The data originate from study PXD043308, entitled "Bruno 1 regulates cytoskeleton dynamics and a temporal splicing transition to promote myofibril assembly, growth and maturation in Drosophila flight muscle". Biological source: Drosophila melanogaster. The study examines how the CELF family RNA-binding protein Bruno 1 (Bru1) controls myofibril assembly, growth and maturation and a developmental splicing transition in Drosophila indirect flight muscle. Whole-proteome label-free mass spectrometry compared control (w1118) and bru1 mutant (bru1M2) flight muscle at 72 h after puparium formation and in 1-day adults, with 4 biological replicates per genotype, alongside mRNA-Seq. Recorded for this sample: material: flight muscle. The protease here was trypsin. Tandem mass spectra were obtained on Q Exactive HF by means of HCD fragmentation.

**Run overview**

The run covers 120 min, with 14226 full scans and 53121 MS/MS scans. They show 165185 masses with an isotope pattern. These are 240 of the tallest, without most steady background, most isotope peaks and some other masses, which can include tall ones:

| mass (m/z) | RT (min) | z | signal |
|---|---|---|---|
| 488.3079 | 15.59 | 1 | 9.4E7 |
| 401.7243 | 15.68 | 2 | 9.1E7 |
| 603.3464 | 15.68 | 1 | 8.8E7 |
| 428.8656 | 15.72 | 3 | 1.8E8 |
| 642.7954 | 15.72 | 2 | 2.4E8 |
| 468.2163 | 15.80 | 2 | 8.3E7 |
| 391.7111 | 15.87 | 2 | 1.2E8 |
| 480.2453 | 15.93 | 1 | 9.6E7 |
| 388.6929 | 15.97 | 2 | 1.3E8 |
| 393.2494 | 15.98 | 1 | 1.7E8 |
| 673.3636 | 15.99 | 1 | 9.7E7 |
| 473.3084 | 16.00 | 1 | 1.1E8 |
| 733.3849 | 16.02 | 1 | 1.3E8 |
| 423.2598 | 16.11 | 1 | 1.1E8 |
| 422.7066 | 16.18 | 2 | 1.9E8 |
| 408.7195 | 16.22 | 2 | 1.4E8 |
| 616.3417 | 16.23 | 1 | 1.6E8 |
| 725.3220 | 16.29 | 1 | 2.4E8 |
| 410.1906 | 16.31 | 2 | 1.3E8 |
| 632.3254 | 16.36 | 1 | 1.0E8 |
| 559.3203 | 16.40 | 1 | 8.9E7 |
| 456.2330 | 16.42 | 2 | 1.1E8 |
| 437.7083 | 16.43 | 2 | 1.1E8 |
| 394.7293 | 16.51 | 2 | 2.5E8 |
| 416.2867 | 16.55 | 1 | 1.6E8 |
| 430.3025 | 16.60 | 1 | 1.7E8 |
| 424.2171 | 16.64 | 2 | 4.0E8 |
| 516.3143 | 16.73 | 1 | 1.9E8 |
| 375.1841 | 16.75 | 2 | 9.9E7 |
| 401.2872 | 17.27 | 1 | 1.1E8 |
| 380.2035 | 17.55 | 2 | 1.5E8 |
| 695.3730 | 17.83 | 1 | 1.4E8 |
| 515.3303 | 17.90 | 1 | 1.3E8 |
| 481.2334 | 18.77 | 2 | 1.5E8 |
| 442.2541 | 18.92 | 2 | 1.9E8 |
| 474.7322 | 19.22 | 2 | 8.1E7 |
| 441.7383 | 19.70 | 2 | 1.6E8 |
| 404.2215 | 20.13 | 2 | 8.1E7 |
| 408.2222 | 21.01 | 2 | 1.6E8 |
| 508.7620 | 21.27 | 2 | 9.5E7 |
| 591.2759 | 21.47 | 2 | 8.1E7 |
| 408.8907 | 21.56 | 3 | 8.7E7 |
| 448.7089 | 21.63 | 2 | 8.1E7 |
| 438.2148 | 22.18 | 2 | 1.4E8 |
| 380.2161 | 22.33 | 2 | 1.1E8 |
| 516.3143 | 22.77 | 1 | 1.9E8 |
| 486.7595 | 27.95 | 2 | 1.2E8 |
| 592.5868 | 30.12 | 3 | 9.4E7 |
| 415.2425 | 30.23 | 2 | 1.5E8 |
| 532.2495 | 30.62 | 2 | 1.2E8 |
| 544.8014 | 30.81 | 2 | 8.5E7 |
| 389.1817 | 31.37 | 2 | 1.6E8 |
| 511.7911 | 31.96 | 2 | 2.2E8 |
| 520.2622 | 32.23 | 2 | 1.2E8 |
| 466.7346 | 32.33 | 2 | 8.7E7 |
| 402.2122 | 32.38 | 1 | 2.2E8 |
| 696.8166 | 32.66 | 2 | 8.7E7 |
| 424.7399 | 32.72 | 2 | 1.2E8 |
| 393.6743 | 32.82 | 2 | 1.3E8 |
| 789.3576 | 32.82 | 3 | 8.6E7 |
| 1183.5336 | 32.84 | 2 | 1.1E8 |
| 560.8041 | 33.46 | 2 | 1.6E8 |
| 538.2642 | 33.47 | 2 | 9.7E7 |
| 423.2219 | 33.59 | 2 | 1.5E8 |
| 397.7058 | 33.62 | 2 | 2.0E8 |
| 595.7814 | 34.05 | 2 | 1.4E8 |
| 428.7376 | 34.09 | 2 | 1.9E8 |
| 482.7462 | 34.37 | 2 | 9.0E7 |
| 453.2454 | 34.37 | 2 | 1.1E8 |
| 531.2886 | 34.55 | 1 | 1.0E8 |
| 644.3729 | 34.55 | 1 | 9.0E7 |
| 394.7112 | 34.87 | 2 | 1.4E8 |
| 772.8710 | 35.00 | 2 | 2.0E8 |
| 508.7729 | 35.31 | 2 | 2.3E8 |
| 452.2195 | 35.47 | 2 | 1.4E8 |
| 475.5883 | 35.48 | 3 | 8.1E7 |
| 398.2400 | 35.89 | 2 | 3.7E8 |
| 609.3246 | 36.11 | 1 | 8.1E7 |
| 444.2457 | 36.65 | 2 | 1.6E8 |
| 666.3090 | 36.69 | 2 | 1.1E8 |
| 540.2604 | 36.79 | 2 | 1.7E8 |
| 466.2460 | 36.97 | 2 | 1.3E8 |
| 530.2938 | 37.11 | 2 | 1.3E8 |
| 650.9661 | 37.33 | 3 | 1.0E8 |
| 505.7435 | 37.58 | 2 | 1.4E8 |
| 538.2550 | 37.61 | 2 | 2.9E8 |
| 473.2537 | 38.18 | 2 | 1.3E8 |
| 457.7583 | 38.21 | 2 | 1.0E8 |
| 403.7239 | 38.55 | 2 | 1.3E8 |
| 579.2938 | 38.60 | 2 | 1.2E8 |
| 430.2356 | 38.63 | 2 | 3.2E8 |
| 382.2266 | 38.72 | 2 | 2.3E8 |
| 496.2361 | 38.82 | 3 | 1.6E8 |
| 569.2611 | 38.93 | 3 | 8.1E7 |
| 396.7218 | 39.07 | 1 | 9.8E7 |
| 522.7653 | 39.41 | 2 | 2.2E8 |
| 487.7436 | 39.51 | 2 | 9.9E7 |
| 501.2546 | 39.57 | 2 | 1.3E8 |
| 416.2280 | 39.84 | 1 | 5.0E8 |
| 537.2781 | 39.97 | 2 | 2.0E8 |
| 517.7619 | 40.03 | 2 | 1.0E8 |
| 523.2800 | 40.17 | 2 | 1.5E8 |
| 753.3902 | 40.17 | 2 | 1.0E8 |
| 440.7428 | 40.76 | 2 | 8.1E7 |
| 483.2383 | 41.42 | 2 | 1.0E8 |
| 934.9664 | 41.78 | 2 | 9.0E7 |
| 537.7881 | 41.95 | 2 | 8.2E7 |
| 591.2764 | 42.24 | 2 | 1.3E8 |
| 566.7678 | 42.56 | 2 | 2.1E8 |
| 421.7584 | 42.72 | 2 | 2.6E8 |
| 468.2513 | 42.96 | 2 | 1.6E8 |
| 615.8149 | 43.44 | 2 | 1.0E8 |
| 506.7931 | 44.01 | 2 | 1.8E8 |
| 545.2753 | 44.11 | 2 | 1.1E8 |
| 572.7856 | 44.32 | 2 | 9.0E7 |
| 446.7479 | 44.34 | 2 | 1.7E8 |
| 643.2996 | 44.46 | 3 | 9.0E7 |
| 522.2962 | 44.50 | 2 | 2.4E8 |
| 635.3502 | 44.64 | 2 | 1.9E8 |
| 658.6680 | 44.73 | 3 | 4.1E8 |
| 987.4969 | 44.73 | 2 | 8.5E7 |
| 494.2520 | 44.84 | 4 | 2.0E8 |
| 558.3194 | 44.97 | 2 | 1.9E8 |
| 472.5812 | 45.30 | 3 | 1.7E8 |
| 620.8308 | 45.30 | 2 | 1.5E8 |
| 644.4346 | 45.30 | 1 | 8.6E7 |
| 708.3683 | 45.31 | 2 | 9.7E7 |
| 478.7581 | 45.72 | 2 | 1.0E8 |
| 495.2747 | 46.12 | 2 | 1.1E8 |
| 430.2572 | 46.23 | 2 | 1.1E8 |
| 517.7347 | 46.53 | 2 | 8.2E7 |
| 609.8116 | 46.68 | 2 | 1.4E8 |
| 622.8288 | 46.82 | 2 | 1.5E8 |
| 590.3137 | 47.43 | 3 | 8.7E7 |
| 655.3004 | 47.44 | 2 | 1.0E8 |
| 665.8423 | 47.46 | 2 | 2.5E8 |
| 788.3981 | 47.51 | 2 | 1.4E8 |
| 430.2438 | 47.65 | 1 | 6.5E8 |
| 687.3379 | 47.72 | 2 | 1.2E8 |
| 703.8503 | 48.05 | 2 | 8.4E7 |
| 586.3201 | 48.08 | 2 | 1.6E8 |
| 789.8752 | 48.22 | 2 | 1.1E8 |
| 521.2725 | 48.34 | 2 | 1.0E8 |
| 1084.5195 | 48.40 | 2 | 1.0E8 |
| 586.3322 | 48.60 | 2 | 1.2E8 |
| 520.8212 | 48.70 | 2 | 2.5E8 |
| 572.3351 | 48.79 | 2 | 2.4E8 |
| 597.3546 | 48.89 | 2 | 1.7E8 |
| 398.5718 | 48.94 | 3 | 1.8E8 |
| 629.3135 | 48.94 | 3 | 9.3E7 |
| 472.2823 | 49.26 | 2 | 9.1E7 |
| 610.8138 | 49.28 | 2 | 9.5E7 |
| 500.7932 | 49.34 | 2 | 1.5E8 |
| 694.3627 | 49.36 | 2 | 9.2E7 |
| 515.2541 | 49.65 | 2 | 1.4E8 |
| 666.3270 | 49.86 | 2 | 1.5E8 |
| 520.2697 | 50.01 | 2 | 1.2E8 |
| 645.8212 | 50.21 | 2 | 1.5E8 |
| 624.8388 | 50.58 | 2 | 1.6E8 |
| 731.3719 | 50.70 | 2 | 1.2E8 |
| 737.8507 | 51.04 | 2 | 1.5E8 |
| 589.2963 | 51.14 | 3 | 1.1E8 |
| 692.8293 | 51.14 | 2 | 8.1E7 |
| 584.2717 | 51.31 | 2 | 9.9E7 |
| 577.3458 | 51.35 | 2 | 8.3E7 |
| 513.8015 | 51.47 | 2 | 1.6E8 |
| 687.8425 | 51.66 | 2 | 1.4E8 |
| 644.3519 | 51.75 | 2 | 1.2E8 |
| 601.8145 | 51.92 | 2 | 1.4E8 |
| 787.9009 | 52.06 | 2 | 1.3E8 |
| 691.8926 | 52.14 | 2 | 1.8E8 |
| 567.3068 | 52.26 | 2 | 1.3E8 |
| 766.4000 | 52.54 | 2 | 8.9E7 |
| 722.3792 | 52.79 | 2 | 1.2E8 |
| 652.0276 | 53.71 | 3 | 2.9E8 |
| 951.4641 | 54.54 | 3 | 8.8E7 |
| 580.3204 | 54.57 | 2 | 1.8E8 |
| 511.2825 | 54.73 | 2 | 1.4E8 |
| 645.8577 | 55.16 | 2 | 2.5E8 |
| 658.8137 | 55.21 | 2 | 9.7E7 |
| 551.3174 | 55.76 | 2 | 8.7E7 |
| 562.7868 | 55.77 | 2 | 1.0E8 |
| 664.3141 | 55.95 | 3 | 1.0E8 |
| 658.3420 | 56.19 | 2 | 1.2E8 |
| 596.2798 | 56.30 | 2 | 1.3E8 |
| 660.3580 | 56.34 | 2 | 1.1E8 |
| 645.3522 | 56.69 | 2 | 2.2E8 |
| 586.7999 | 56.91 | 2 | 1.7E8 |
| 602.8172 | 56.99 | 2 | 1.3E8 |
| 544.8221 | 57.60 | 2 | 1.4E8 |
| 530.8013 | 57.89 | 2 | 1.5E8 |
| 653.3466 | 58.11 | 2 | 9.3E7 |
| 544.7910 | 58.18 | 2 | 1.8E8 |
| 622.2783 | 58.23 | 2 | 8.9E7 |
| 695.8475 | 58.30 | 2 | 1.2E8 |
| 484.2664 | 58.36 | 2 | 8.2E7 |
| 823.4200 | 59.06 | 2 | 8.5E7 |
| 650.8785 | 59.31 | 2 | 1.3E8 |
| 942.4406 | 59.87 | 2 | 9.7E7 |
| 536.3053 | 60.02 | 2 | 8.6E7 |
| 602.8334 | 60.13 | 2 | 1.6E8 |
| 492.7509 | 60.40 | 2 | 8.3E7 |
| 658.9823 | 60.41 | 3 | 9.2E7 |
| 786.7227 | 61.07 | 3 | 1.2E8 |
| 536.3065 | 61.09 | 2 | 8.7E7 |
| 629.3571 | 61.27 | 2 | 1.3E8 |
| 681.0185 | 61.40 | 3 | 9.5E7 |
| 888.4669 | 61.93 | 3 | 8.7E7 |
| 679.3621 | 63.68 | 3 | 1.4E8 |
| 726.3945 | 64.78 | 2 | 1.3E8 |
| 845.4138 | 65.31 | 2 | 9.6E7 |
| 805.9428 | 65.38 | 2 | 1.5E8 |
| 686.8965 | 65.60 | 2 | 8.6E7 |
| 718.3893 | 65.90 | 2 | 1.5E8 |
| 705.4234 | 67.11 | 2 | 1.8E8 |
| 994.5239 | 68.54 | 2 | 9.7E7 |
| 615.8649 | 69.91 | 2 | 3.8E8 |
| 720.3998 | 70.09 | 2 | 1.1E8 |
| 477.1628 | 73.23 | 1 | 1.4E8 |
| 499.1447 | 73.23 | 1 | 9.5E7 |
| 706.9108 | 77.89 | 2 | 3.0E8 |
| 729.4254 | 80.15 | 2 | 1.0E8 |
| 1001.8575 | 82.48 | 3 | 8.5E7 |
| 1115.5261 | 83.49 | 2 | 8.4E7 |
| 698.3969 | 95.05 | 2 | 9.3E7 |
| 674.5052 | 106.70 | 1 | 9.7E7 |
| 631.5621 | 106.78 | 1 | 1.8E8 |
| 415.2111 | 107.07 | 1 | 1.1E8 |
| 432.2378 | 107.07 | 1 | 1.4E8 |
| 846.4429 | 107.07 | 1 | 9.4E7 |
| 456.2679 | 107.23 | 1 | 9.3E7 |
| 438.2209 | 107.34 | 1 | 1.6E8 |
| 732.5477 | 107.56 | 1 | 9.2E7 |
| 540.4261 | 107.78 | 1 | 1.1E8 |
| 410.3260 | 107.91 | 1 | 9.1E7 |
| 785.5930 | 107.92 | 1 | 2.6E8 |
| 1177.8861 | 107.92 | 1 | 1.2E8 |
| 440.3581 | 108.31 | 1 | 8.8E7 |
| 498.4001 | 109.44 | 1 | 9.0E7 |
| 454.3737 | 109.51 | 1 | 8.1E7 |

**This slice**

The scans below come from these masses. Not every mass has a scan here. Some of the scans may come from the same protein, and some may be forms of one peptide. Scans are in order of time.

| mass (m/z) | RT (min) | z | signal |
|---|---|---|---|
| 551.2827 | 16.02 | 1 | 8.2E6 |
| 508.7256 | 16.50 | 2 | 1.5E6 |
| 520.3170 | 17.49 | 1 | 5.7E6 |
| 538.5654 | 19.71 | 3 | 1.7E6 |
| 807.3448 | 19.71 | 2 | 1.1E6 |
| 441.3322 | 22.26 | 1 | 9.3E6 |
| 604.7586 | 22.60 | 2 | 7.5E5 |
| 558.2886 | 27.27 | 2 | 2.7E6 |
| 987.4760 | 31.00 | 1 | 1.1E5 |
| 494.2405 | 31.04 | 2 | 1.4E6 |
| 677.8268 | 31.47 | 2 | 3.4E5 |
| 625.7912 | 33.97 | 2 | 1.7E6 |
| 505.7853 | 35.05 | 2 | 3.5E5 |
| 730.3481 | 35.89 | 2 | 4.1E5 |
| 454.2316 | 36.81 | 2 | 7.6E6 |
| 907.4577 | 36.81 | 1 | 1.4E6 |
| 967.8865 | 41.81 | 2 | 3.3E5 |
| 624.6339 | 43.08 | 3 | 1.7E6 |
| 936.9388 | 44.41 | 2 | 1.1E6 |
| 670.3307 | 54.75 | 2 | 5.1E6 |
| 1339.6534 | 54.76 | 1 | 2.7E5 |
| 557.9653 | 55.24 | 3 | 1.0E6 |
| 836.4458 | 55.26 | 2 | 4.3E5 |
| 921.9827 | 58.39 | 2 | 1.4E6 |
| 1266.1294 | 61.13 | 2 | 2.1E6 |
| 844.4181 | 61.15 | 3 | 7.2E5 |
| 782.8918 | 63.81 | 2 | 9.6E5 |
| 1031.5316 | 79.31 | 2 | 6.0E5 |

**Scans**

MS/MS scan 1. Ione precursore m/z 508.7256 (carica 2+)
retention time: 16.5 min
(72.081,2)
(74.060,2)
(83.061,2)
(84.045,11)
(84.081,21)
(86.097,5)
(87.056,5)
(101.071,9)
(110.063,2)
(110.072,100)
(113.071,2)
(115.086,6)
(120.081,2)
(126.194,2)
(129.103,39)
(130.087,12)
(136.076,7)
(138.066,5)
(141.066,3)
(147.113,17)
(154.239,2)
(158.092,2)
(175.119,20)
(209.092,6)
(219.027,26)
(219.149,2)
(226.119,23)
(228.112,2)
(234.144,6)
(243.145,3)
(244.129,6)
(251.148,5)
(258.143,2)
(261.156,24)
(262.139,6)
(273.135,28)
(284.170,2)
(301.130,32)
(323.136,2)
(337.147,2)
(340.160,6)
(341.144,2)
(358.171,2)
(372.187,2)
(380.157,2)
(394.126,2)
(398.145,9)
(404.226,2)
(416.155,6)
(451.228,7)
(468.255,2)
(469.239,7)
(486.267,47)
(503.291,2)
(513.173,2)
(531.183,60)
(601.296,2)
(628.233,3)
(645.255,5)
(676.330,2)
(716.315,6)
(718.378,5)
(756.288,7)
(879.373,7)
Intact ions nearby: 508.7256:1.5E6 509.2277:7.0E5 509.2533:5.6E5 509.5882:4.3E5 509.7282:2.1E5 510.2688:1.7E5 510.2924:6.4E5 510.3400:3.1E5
Shortlist:
1. HYDDPQNK | 0.99
Protein: GH01724p (p47, Q7K3Z3)
Peak identities: 84.045 imm(Q-NH3) | 84.081 imm(K-NH3) | 87.056 imm(N) | 101.071 imm(Q) | 110.072 imm(H) | 129.103 y1-H2O | 130.087 y1-NH3 | 136.076 imm(Y) | 147.113 y1 | 226.119 internal-PQ | 243.145 y2-H2O | 244.129 y2-NH3 | 261.156 y2 | 273.135 a2 | 301.130 b2 | 340.160 internal-PQN | 341.144 internal-DPQ | 372.187 y3-NH3 | 394.126 internal-YDD | 398.145 b3-H2O | 416.155 b3 | 468.255 y4-H2O | 469.239 y4-NH3 | 486.267 y4 | 513.173 b4-H2O | 531.183 b4 | 601.296 y5 | 628.233 b5 | 716.315 y6 | 756.288 b6 | 879.373 y7

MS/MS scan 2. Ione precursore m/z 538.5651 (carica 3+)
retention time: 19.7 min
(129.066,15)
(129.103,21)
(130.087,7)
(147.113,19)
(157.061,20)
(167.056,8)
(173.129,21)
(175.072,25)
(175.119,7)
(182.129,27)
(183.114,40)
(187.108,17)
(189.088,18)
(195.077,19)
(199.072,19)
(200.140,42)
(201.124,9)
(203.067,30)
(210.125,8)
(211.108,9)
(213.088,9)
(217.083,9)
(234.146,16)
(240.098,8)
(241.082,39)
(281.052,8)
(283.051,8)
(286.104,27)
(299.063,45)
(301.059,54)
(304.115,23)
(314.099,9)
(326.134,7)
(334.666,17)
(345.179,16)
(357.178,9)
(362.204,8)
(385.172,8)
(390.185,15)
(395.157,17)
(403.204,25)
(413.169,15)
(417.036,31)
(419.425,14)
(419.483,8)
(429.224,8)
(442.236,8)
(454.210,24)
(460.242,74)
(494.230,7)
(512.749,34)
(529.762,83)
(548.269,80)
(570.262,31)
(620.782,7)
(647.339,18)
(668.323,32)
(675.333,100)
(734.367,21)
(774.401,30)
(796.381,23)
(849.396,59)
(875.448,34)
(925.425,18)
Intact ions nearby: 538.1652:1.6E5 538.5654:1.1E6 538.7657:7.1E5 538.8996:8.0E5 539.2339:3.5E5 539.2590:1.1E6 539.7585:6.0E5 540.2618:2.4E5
Shortlist:
1. EEDTDVEQHQNNR | 0.99
Protein: LD30155p (lost, Q9VN21)
Peak identities: 175.119 y1 | 241.082 b2-H2O | 334.666 y5^2 | 390.185 y6-NH3^2 | 403.204 y3 | 454.210 y7-H2O^2 | 512.749 y8^2 | 570.262 y9^2 | 620.782 y10^2 | 668.323 y5 | 796.381 y6 | 925.425 y7
Probably mixed in: QVDSVGEQSK, charge 2, m/z 538.77; its peaks: 147.113 y1 | 234.146 y2 | 362.204 y3 | 548.269 y5 | 647.339 y6 | 734.367 y7 | 849.396 y8

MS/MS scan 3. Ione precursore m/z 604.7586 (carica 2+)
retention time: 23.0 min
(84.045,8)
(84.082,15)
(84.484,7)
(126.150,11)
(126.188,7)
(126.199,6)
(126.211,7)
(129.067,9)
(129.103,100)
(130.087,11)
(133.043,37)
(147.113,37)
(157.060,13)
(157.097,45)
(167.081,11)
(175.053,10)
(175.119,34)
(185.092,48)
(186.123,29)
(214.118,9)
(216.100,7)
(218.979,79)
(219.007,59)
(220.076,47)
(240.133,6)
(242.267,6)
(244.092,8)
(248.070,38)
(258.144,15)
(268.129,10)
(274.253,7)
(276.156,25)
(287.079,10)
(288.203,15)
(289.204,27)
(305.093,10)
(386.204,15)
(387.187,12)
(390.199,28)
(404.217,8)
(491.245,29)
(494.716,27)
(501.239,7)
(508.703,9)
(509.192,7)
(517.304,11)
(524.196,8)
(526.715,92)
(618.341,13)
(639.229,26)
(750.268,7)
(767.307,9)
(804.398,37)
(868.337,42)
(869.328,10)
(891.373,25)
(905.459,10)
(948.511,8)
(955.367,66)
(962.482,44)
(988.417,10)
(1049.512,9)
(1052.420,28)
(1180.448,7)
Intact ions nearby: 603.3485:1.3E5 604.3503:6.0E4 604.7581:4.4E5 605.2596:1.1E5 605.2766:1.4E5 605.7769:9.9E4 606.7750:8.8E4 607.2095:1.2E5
Shortlist:
1. GVPSTQDDM(+15.99)DK | 0.99
Protein: LD30155p (lost, Q9VN21)
Peak identities: 84.045 imm(Q-NH3) | 84.082 imm(K-NH3) | 129.103 a2 | 130.087 y1-NH3 | 147.113 y1 | 157.097 b2 | 494.716 y9-CH4SO^2 | 524.196 y4 | 526.715 y9^2 | 639.229 y5 | 750.268 y6-NH3 | 868.337 y7 | 891.373 y8-CH4SO | 955.367 y8 | 988.417 y9-CH4SO | 1052.420 y9

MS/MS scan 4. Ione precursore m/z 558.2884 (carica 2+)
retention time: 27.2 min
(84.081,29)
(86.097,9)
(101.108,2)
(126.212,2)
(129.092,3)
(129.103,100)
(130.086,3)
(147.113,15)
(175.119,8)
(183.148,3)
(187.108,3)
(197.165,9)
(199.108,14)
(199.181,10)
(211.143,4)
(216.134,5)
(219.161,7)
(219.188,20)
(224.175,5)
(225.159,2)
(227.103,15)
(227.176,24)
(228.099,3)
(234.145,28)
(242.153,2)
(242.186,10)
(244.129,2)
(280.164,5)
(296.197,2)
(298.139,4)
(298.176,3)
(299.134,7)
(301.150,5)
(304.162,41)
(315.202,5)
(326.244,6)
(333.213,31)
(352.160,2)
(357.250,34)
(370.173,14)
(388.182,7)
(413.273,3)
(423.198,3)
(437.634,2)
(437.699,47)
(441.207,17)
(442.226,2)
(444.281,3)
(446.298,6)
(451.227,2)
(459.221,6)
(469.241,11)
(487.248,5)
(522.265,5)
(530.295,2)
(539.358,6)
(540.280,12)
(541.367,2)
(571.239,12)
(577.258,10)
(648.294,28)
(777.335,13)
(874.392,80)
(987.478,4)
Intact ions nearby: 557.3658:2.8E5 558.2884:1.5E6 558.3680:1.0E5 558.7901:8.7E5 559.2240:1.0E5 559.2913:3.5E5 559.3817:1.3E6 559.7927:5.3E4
Shortlist:
1. KLPEAGTDER | 0.99
Protein: LD30155p (lost, Q9VN21)
Peak identities: 84.081 imm(K-NH3) | 86.097 imm(L/I) | 101.108 a1 | 175.119 y1 | 224.175 b2-H2O | 225.159 b2-NH3 | 242.186 b2 | 298.139 internal-PEA | 304.162 y2 | 437.699 y8^2 | 571.239 internal-PEAGTD | 577.258 y5 | 648.294 y6 | 777.335 y7 | 874.392 y8 | 987.478 y9

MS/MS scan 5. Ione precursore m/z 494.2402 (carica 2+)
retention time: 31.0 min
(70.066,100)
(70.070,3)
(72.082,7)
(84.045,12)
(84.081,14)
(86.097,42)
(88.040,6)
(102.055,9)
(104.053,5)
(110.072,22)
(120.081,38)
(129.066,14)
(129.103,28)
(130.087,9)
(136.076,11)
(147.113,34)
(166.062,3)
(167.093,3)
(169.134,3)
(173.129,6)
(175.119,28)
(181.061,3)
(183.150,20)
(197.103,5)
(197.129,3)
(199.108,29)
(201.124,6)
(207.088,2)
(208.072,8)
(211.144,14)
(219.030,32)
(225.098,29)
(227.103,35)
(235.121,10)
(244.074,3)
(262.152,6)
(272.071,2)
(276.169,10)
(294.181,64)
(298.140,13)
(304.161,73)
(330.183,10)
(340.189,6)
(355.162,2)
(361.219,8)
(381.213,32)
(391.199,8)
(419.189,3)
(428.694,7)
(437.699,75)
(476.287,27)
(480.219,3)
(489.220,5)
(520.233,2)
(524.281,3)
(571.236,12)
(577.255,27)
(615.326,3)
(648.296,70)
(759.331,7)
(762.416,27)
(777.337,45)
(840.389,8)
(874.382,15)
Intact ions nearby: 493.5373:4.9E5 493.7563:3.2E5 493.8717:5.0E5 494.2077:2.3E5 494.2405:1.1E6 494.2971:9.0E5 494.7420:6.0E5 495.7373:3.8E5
Relative to scan 4, the neutral mass is about 128.10 Da lighter. Shared peaks include that scan's y1, y2, y5, y6, y7, y8 and y8^2.
Shortlist:
1. LPEAGTDER | 0.99
Protein: LD30155p (lost, Q9VN21)
Peak identities: 70.066 imm(P) | 84.045 imm(E-H2O) | 86.097 imm(L/I) | 88.040 imm(D) | 102.055 imm(E) | 129.066 internal-AG | 175.119 y1 | 183.150 a2 | 199.108 internal-PE-CO | 211.144 b2 | 227.103 internal-PE | 298.140 internal-PEA | 304.161 y2 | 340.189 b3 | 355.162 internal-PEAG | 419.189 y3 | 428.694 y8-H2O^2 | 437.699 y8^2 | 520.233 y4 | 571.236 internal-PEAGTD | 577.255 y5 | 648.296 y6 | 759.331 y7-H2O | 777.337 y7 | 874.382 y8

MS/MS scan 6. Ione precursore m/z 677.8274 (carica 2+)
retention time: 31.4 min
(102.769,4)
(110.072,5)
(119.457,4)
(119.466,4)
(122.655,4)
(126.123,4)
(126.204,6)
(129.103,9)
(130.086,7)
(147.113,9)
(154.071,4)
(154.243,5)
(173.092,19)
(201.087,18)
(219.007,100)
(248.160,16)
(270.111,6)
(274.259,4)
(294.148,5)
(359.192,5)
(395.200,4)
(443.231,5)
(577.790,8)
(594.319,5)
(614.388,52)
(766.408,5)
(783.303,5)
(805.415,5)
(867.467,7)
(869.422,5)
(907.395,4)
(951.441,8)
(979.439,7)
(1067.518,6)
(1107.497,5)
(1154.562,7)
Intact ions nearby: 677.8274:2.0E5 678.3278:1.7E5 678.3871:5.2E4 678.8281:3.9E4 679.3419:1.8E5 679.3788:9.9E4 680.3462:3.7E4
Shortlist: unknown

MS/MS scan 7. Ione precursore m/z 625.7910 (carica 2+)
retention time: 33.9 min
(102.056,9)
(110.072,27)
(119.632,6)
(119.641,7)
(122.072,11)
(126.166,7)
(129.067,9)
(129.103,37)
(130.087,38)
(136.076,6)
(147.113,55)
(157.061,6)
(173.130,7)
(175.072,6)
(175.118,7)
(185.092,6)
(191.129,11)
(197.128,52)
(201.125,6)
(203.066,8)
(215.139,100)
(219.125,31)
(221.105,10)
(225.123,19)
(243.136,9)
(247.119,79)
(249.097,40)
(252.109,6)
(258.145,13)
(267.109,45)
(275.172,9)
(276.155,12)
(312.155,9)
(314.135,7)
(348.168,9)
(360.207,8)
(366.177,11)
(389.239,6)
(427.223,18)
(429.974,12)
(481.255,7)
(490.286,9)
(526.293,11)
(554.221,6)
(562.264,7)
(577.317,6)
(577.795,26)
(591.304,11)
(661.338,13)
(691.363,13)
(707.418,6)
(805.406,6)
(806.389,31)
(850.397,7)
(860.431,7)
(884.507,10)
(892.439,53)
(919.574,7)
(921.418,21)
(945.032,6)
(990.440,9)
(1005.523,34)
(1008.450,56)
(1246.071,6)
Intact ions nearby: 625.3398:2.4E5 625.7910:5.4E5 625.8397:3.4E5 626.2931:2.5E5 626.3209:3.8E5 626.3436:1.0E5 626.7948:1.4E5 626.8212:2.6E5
Shortlist:
1. ELSDDNSTIEK | 0.99
Protein: GH01724p (p47, Q7K3Z3)
Peak identities: 102.056 a1 | 129.103 y1-H2O | 130.087 y1-NH3 | 147.113 y1 | 215.139 a2 | 225.123 b2-H2O | 243.136 b2 | 258.145 y2-H2O | 276.155 y2 | 312.155 b3-H2O | 389.239 y3 | 490.286 y4 | 577.317 y5 | 691.363 y6 | 806.389 y7 | 921.418 y8 | 990.440 y9-H2O | 1008.450 y9

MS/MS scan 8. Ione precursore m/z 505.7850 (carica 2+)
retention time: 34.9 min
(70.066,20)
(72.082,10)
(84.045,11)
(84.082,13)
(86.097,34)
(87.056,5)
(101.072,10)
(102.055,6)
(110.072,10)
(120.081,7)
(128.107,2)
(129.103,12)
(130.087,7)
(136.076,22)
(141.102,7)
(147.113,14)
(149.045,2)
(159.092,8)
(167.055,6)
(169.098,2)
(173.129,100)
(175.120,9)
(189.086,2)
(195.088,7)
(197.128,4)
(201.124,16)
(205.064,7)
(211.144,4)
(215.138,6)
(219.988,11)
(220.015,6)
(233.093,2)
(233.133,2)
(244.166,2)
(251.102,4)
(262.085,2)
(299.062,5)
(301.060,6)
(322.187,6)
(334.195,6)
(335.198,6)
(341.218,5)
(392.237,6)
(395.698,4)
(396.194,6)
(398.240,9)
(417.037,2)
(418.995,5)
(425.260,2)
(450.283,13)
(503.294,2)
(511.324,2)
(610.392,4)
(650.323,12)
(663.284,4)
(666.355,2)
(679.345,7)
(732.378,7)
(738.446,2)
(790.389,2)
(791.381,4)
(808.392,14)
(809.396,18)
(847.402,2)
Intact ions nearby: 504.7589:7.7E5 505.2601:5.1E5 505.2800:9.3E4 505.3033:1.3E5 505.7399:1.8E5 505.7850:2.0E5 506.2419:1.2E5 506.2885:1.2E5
Shortlist:
1. SGQQVLGPPK | 0.99
Protein: GH01724p (p47, Q7K3Z3)
Peak identities: 70.066 imm(P) | 72.082 imm(V) | 84.045 imm(Q-NH3) | 84.082 imm(K-NH3) | 86.097 imm(L/I) | 101.072 imm(Q) | 129.103 y1-H2O | 130.087 y1-NH3 | 147.113 y1 | 244.166 y2 | 341.218 y3 | 398.240 y4 | 511.324 y5 | 610.392 y6 | 738.446 y7

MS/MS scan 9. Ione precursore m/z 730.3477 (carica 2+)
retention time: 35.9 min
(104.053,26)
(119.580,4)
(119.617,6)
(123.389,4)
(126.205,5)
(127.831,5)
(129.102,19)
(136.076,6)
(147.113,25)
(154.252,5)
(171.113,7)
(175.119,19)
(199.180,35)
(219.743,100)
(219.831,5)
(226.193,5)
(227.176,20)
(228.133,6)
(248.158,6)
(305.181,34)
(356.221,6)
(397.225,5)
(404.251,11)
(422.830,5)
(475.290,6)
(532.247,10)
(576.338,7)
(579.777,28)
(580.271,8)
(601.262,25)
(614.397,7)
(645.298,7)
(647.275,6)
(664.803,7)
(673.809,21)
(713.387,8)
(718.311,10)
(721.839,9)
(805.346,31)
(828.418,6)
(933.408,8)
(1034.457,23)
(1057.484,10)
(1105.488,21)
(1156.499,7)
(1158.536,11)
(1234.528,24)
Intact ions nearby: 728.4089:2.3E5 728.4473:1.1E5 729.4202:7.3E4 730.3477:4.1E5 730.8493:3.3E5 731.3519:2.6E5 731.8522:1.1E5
Shortlist:
1. LGMTDNDHTAVGTK | 0.99
Protein: GH01724p (p47, Q7K3Z3)
Peak identities: 104.053 imm(M) | 129.102 y1-H2O | 147.113 y1 | 171.113 b2 | 228.133 internal-AVG | 248.158 y2 | 305.181 y3 | 404.251 y4 | 475.290 y5 | 576.338 y6 | 579.777 y11^2 | 645.298 y12^2 | 664.803 y13-H2O^2 | 673.809 y13^2 | 713.387 y7 | 721.839 precursor-NH3^2 | 828.418 y8 | 1057.484 y10 | 1158.536 y11
Probably mixed in: LLEATQSADENNR, charge 2, m/z 730.85; its peaks: 175.119 y1 | 227.176 b2 | 356.221 b3 | 532.247 y4 | 647.275 y5 | 718.311 y6 | 805.346 y7 | 933.408 y8 | 1034.457 y9 | 1105.488 y10 | 1234.528 y11

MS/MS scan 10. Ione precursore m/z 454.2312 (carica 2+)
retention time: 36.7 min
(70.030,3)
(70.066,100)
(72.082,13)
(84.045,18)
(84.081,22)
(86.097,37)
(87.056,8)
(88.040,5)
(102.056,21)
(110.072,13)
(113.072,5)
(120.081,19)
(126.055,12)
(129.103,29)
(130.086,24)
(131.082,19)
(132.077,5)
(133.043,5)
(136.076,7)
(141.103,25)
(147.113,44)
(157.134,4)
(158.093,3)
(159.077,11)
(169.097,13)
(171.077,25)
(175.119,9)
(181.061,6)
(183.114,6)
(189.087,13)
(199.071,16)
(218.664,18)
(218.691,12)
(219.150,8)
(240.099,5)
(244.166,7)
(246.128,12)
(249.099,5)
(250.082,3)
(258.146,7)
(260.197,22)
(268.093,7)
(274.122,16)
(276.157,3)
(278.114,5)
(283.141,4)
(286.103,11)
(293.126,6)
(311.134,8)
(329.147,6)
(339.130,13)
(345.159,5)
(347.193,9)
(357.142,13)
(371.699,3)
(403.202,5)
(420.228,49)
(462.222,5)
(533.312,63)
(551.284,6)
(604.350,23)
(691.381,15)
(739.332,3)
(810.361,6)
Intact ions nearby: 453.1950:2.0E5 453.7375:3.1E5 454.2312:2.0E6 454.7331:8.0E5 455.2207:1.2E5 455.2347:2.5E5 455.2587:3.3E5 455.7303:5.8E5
Shortlist:
1. ESSALC(+57.02)LK | 0.99
Protein: LD30155p (lost, Q9VN21)
Peak identities: 84.045 imm(E-H2O) | 84.081 imm(K-NH3) | 86.097 imm(L/I) | 102.056 a1 | 129.103 y1-H2O | 130.086 y1-NH3 | 133.043 imm(C(cam)) | 147.113 y1 | 189.087 a2 | 199.071 b2-H2O | 260.197 y2 | 286.103 b3-H2O | 345.159 internal-ALC(+57.02) | 357.142 b4-H2O | 403.202 y3-NH3 | 420.228 y3 | 533.312 y4 | 604.350 y5 | 691.381 y6

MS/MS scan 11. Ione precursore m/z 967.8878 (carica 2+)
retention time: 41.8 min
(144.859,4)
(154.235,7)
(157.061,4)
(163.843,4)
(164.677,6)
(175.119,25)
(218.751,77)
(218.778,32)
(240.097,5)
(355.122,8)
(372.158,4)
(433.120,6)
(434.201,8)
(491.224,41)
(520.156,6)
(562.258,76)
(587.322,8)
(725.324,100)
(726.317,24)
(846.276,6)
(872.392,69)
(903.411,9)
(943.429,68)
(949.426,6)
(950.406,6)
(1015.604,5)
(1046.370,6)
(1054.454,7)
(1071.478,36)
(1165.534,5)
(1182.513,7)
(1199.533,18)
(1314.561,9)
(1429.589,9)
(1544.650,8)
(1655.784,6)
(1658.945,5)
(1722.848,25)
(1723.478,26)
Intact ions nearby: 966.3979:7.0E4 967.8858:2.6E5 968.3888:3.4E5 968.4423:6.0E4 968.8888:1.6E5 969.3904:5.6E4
Shortlist:
1. ESSSDDDQQAFYAGGSDR | 0.99
Protein: GH01724p (p47, Q7K3Z3)
Peak identities: 175.119 y1 | 433.120 internal-SDDD | 434.201 y4 | 491.224 y5 | 562.258 y6 | 725.324 y7 | 846.276 b8-H2O | 872.392 y8 | 943.429 y9 | 1046.370 b10-NH3 | 1054.454 y10-NH3 | 1071.478 y10 | 1182.513 y11-NH3 | 1199.533 y11 | 1314.561 y12 | 1429.589 y13 | 1544.650 y14

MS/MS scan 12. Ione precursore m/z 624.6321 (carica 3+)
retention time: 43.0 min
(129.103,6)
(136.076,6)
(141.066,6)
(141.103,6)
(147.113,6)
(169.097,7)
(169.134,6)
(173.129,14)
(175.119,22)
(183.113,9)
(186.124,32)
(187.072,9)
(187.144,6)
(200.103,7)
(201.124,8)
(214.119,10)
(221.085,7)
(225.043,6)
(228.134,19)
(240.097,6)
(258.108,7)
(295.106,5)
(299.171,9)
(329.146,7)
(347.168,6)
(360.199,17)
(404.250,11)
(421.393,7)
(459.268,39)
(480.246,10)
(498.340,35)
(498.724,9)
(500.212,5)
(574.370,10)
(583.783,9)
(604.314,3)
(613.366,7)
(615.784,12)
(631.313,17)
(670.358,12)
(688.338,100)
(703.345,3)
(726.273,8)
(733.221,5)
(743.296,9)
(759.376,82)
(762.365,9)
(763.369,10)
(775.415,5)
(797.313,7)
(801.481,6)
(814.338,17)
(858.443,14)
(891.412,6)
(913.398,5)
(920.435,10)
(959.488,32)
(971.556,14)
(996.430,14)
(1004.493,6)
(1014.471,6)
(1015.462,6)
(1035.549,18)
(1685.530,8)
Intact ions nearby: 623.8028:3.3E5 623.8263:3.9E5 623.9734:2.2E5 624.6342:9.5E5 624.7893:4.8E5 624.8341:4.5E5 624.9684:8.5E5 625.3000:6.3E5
Shortlist:
1. ADAQNGGEAVTVAGGDVGGAR | 0.99
Protein: LD30155p (lost, Q9VN21)
Peak identities: 173.129 internal-VT-CO | 175.119 y1 | 183.113 internal-VT-H2O | 187.072 b2 | 200.103 internal-AQ | 201.124 internal-VT | 214.119 internal-VGG | 228.134 internal-VAG | 240.097 b3-H2O | 258.108 b3 | 329.146 internal-GGDV | 360.199 y4 | 459.268 y5 | 480.246 y11^2 | 500.212 b5 | 631.313 y7 | 688.338 y8 | 726.273 b8-NH3 | 743.296 b8 | 759.376 y9 | 797.313 b9-NH3 | 814.338 b9 | 858.443 y10 | 913.398 b10 | 959.488 y11 | 996.430 b11-H2O

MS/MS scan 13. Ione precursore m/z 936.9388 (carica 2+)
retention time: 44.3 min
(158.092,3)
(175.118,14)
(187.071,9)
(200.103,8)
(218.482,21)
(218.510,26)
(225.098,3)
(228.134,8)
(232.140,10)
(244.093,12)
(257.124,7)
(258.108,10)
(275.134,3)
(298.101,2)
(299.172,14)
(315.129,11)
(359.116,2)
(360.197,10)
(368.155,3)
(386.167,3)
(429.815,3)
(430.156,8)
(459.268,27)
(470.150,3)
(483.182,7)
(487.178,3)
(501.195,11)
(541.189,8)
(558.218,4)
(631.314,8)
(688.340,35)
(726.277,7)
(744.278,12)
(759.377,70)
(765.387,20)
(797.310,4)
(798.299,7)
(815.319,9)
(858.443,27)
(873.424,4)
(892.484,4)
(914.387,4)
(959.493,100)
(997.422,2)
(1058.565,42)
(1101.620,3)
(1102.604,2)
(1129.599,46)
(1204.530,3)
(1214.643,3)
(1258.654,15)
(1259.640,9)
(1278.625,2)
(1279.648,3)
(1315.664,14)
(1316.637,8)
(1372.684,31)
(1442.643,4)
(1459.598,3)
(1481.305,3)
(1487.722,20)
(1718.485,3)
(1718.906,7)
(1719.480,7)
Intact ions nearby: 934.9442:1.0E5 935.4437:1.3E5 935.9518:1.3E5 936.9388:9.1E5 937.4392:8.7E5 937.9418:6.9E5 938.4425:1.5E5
Against scan 12, this peptide measures about 0.99 Da heavier. The peaks in common include that scan's y1, y4, y5, y7, y8, y9, y10 and y11. Shifted by that mass: that scan's b5 to 501.195, b8 to 744.278, b9 to 815.319, b10 to 914.387.
Shortlist:
1. ADAQN(+0.98)GGEAVTVAGGDVGGAR | 0.99
Protein: LD30155p (lost, Q9VN21)
Peak identities: 158.092 y1-NH3 | 175.118 y1 | 187.071 b2 | 200.103 internal-AQ | 228.134 internal-VAG | 244.093 internal-QN(+0.98) | 258.108 b3 | 315.129 internal-DAQ | 360.197 y4 | 368.155 b4-H2O | 386.167 b4 | 430.156 internal-DAQN(+0.98) | 459.268 y5 | 483.182 b5-H2O | 501.195 b5 | 541.189 b6-NH3 | 558.218 b6 | 631.314 y7 | 688.340 y8 | 726.277 b8-H2O | 744.278 b8 | 759.377 y9 | 797.310 b9-H2O | 798.299 b9-NH3 | 815.319 b9 | 858.443 y10 | 914.387 b10 | 959.493 y11 | 997.422 b11-H2O | 1058.565 y12 | 1129.599 y13 | 1258.654 y14 | 1315.664 y15 | 1372.684 y16 | 1487.722 y17

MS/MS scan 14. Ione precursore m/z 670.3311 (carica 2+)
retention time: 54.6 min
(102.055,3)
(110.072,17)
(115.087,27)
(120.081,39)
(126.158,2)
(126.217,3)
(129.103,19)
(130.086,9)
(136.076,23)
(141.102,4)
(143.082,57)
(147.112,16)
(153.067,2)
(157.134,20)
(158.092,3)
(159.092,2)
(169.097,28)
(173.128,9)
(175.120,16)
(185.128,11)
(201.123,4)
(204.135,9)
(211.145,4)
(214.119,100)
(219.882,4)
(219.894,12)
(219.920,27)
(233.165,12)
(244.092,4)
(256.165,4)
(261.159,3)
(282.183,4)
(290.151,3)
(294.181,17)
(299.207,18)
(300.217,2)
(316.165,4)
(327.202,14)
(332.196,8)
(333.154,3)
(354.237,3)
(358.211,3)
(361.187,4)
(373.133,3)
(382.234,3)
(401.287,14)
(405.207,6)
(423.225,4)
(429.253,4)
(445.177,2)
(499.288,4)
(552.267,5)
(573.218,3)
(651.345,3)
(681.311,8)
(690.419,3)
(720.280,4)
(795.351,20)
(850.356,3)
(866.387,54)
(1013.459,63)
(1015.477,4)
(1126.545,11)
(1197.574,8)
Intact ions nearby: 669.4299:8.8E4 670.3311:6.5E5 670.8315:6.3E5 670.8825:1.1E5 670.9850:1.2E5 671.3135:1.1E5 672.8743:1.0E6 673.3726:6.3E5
Shortlist:
1. AAALFANEEEFK | 0.99
Protein: LD30155p (lost, Q9VN21)
Peak identities: 102.055 imm(E) | 115.087 a2 | 120.081 imm(F) | 129.103 y1-H2O | 130.086 y1-NH3 | 143.082 b2 | 147.112 y1 | 157.134 internal-AL-CO | 185.128 internal-AL | 214.119 b3 | 233.165 internal-LF-CO | 244.092 internal-NE | 256.165 internal-AAL | 261.159 internal-LF | 294.181 y2 | 299.207 a4 | 327.202 b4 | 332.196 internal-ALF | 333.154 internal-FAN | 373.133 internal-NEE | 405.207 y3-H2O | 423.225 y3 | 552.267 y4 | 681.311 y5 | 795.351 y6 | 866.387 y7 | 1013.459 y8 | 1126.545 y9 | 1197.574 y10

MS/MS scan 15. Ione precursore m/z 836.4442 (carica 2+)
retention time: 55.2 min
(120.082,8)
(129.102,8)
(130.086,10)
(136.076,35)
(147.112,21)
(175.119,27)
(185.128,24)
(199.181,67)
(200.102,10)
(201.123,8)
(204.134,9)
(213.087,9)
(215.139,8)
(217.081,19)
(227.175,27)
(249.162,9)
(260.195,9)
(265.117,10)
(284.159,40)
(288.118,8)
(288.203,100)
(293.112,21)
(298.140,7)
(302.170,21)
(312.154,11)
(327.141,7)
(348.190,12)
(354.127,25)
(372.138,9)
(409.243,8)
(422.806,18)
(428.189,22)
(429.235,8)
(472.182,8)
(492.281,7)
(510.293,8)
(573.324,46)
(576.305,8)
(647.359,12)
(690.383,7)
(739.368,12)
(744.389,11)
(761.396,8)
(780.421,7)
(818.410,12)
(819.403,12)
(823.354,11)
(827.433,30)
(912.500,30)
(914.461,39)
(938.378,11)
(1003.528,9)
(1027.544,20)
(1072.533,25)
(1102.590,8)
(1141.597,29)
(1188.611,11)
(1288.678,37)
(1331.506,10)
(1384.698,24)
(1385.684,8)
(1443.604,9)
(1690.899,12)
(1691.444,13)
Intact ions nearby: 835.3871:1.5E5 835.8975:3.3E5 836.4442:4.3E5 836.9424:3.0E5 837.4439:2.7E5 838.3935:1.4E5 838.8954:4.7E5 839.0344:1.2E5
Shortlist:
1. LAAQFNLSHTVSDIR | 0.99
Protein: GH01724p (p47, Q7K3Z3)
Peak identities: 120.082 imm(F) | 175.119 y1 | 185.128 b2 | 288.203 y2 | 690.383 y6 | 744.389 y13^2 | 827.433 y7 | 914.461 y8 | 1027.544 y9 | 1141.597 y10 | 1288.678 y11 | 1384.698 b13
Probably mixed in: TDAPDVC(+57.02)PEIPTDIK, charge 2, m/z 835.90; its peaks: 147.112 y1 | 217.081 b2 | 260.195 y2 | 288.118 b3 | 573.324 y5 | 912.500 y8 | 1072.533 y9

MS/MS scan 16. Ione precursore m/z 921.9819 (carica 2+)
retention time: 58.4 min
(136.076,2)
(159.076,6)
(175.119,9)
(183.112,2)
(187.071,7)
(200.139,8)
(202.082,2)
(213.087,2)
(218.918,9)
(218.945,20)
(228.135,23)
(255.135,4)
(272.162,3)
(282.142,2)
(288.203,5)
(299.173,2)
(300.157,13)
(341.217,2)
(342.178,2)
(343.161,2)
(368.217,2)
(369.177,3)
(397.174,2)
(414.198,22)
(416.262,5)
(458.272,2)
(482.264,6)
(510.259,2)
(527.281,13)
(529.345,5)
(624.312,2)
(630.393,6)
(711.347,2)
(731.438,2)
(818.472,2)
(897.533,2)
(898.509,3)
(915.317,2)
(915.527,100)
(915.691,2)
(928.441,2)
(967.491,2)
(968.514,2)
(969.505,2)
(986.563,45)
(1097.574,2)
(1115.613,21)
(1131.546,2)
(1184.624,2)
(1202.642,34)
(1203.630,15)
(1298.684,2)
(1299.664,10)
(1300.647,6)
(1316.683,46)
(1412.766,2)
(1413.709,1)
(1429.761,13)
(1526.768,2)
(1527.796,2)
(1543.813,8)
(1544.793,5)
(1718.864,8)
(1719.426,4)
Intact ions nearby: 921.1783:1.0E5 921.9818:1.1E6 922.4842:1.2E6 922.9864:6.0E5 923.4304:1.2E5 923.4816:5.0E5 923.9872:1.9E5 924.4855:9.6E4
Shortlist:
1. DAINLNSEAPSTTLQIR | 0.99
Protein: GH01724p (p47, Q7K3Z3)
Peak identities: 159.076 a2 | 175.119 y1 | 187.071 b2 | 200.139 internal-IN-CO | 202.082 internal-NS | 228.135 internal-IN | 272.162 a3 | 282.142 b3-H2O | 288.203 y2 | 299.173 internal-AIN | 300.157 b3 | 341.217 internal-INL | 342.178 internal-NLN | 397.174 b4-NH3 | 414.198 b4 | 416.262 y3 | 458.272 y8^2 | 510.259 b5-NH3 | 527.281 b5 | 529.345 y4 | 630.393 y5 | 731.438 y6 | 818.472 y7 | 898.509 y8-NH3 | 915.527 y8 | 928.441 b9 | 986.563 y9 | 1115.613 y10 | 1184.624 y11-H2O | 1202.642 y11 | 1298.684 y12-H2O | 1299.664 y12-NH3 | 1316.683 y12 | 1429.761 y13 | 1526.768 y14-NH3 | 1543.813 y14

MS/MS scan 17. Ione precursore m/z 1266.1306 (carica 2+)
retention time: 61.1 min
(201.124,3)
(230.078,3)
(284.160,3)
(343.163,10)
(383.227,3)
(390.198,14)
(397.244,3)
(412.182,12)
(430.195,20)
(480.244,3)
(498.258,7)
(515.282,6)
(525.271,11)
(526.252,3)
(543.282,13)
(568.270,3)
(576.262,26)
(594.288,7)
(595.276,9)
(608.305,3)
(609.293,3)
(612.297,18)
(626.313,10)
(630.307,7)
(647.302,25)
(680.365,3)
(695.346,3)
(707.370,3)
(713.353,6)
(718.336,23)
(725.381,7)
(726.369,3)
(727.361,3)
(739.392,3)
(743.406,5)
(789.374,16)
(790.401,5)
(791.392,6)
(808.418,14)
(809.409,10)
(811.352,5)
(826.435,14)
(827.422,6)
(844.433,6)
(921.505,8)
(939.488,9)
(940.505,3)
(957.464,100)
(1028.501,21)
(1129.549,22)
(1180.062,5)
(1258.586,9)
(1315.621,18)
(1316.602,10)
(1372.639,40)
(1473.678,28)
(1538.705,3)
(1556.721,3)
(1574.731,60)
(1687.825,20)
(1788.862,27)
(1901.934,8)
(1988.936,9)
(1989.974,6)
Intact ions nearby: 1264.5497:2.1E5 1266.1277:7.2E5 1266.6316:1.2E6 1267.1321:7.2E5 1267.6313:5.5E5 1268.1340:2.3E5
Shortlist:
1. SLNDLSLTITTGGETAPAAAAGEGGEK | 0.99
Protein: LD30155p (lost, Q9VN21)
Peak identities: 201.124 b2 | 230.078 internal-ND | 343.163 internal-LND | 390.198 y4 | 412.182 b4-H2O | 430.195 b4 | 515.282 a5 | 525.271 b5-H2O | 526.252 b5-NH3 | 543.282 b5 | 576.262 y6 | 612.297 b6-H2O | 630.307 b6 | 647.302 y7 | 718.336 y8 | 725.381 b7-H2O | 726.369 b7-NH3 | 743.406 b7 | 789.374 y9 | 826.435 b8-H2O | 827.422 b8-NH3 | 844.433 b8 | 940.505 b9-NH3 | 957.464 y11 | 1028.501 y12 | 1129.549 y13 | 1258.586 y14 | 1315.621 y15 | 1372.639 y16 | 1473.678 y17 | 1556.721 y18-H2O | 1574.731 y18 | 1687.825 y19 | 1788.862 y20 | 1901.934 y21

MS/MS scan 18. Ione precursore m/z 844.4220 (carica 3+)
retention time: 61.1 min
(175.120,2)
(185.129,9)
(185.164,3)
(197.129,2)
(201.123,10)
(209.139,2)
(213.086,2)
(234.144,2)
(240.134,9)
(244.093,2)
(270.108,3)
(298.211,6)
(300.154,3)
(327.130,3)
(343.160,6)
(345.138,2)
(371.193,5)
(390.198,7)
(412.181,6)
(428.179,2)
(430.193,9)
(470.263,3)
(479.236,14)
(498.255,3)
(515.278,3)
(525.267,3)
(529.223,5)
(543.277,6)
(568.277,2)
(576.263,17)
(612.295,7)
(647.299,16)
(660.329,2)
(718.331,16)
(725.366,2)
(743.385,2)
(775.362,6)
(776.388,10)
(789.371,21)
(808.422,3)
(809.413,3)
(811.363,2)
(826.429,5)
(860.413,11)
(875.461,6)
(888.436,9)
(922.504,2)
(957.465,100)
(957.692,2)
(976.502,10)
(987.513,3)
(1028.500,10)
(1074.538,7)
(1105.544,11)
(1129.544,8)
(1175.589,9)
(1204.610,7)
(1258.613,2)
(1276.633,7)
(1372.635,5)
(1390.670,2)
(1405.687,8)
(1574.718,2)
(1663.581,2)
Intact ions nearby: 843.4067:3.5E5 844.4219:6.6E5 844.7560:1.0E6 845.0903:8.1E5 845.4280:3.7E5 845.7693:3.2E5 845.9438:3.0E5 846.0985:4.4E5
The same neutral mass as scan 17, in a different charge state and at about the same time. The peaks in common include that scan's y7, y8, y9, y11, y12, y13, y16 and y18.
Shortlist:
1. SLNDLSLTITTGGETAPAAAAGEGGEK | 0.99
Protein: LD30155p (lost, Q9VN21)
Peak identities: 201.123 b2 | 240.134 internal-APA | 244.093 internal-GGE | 343.160 internal-LND | 345.138 internal-TGGE | 390.198 y4 | 412.181 b4-H2O | 430.193 b4 | 479.236 y11^2 | 515.278 a5 | 525.267 b5-H2O | 543.277 b5 | 576.263 y6 | 612.295 b6-H2O | 647.299 y7 | 718.331 y8 | 743.385 b7 | 789.371 y9 | 826.429 b8-H2O | 860.413 y10 | 957.465 y11 | 1028.500 y12 | 1129.544 y13 | 1372.635 y16 | 1574.718 y18

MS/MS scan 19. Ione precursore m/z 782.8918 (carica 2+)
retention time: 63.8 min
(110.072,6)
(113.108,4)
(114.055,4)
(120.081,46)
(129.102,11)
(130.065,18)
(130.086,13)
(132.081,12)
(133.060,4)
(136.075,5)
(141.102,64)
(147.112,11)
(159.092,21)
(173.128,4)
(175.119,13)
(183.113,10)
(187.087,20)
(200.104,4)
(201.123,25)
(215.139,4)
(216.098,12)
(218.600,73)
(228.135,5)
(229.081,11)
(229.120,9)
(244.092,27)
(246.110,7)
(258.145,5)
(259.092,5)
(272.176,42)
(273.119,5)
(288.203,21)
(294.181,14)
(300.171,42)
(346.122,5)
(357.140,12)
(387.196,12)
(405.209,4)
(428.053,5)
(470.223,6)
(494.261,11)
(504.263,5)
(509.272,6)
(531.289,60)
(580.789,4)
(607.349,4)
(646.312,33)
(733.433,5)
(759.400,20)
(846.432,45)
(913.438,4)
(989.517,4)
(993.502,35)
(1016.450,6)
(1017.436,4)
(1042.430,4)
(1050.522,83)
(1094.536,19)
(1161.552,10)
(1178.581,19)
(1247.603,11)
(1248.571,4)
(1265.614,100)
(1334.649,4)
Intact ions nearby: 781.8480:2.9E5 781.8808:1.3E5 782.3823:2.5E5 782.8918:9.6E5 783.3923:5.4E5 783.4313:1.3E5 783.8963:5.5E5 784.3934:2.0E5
Shortlist:
1. LWSQGFSIDGGELR | 0.99
Protein: GH01724p (p47, Q7K3Z3)
Peak identities: 120.081 imm(F) | 159.092 imm(W) | 173.128 internal-SI-CO | 175.119 y1 | 183.113 internal-SI-H2O | 201.123 internal-SI | 216.098 internal-SQ | 229.120 internal-ID | 244.092 internal-GGE | 272.176 a2 | 273.119 internal-SQG | 288.203 y2 | 300.171 b2 | 531.289 y5 | 580.789 y11-H2O^2 | 646.312 y6 | 759.400 y7 | 846.432 y8 | 993.502 y9 | 1050.522 y10 | 1161.552 y11-NH3 | 1178.581 y11 | 1247.603 y12-H2O | 1265.614 y12

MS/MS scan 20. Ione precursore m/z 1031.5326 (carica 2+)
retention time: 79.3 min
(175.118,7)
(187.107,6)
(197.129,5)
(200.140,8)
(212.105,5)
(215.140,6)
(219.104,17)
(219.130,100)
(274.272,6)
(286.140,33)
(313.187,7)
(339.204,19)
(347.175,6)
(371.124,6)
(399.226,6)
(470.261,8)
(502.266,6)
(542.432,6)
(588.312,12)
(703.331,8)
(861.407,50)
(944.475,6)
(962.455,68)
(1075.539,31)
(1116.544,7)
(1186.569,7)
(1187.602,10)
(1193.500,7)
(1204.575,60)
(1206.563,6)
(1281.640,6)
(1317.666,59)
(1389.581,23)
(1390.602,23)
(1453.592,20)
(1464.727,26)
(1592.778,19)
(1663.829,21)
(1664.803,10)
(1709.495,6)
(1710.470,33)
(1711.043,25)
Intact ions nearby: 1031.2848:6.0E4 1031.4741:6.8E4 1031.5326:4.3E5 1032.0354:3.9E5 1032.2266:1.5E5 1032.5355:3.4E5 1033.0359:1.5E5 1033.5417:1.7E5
Shortlist:
1. GDLIAQFIEITGTDENVAR | 0.90
Protein: GH01724p (p47, Q7K3Z3)
Peak identities: 175.118 y1 | 197.129 internal-IT-H2O | 215.140 internal-IT | 286.140 b3 | 313.187 internal-IAQ | 347.175 internal-AQF | 399.226 b4 | 470.261 b5 | 588.312 y5 | 703.331 y6 | 861.407 y8 | 962.455 y9 | 1075.539 y10 | 1186.569 y11-H2O | 1204.575 y11 | 1317.666 y12 | 1464.727 y13 | 1592.778 y14 | 1663.829 y15

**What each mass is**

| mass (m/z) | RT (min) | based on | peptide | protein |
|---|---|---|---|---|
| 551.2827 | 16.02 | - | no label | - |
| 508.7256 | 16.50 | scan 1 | HYDDPQNK | p47 |
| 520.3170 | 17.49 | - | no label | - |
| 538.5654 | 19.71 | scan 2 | EEDTDVEQHQNNR | lost |
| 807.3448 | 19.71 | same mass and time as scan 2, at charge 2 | EEDTDVEQHQNNR | lost |
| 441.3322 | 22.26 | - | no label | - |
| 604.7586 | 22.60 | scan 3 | GVPSTQDDM(+15.99)DK | lost |
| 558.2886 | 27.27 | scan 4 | KLPEAGTDER | lost |
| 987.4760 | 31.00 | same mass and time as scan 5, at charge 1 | LPEAGTDER | lost |
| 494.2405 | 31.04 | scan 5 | LPEAGTDER | lost |
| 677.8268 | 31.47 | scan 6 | no label | - |
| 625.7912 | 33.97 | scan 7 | ELSDDNSTIEK | p47 |
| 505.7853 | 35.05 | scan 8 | SGQQVLGPPK | p47 |
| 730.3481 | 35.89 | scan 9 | LGMTDNDHTAVGTK | p47 |
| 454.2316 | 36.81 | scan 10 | ESSALC(+57.02)LK | lost |
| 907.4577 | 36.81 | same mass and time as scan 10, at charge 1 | ESSALC(+57.02)LK | lost |
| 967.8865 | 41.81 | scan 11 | ESSSDDDQQAFYAGGSDR | p47 |
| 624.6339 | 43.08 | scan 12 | ADAQNGGEAVTVAGGDVGGAR | lost |
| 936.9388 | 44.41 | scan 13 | ADAQN(+0.98)GGEAVTVAGGDVGGAR | lost |
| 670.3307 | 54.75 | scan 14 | AAALFANEEEFK | lost |
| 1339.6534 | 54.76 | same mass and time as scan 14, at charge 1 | AAALFANEEEFK | lost |
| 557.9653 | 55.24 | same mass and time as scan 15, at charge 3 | LAAQFNLSHTVSDIR | p47 |
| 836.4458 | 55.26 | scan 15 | LAAQFNLSHTVSDIR | p47 |
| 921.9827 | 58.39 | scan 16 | DAINLNSEAPSTTLQIR | p47 |
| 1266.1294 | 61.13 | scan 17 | SLNDLSLTITTGGETAPAAAAGEGGEK | lost |
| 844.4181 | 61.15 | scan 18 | SLNDLSLTITTGGETAPAAAAGEGGEK | lost |
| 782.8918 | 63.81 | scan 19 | LWSQGFSIDGGELR | p47 |
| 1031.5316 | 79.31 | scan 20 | GDLIAQFIEITGTDENVAR | p47 |

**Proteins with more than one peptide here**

- Scans 1, 7, 8, 9, 11, 15, 16, 19 and 20: 9 peptides of GH01724p (p47, Q7K3Z3). These scans cover residues 5-23, 116-143, 190-203, 219-240, 322-338, 345-359 and 384-394 of its 407 residues.
- Scans 2, 3, 4, 5, 10, 12, 13, 14, 17 and 18: 8 peptides of LD30155p (lost, Q9VN21). These scans cover residues 70-81, 115-122, 282-294, 364-373, 431-441, 445-471 and 516-536 of its 545 residues.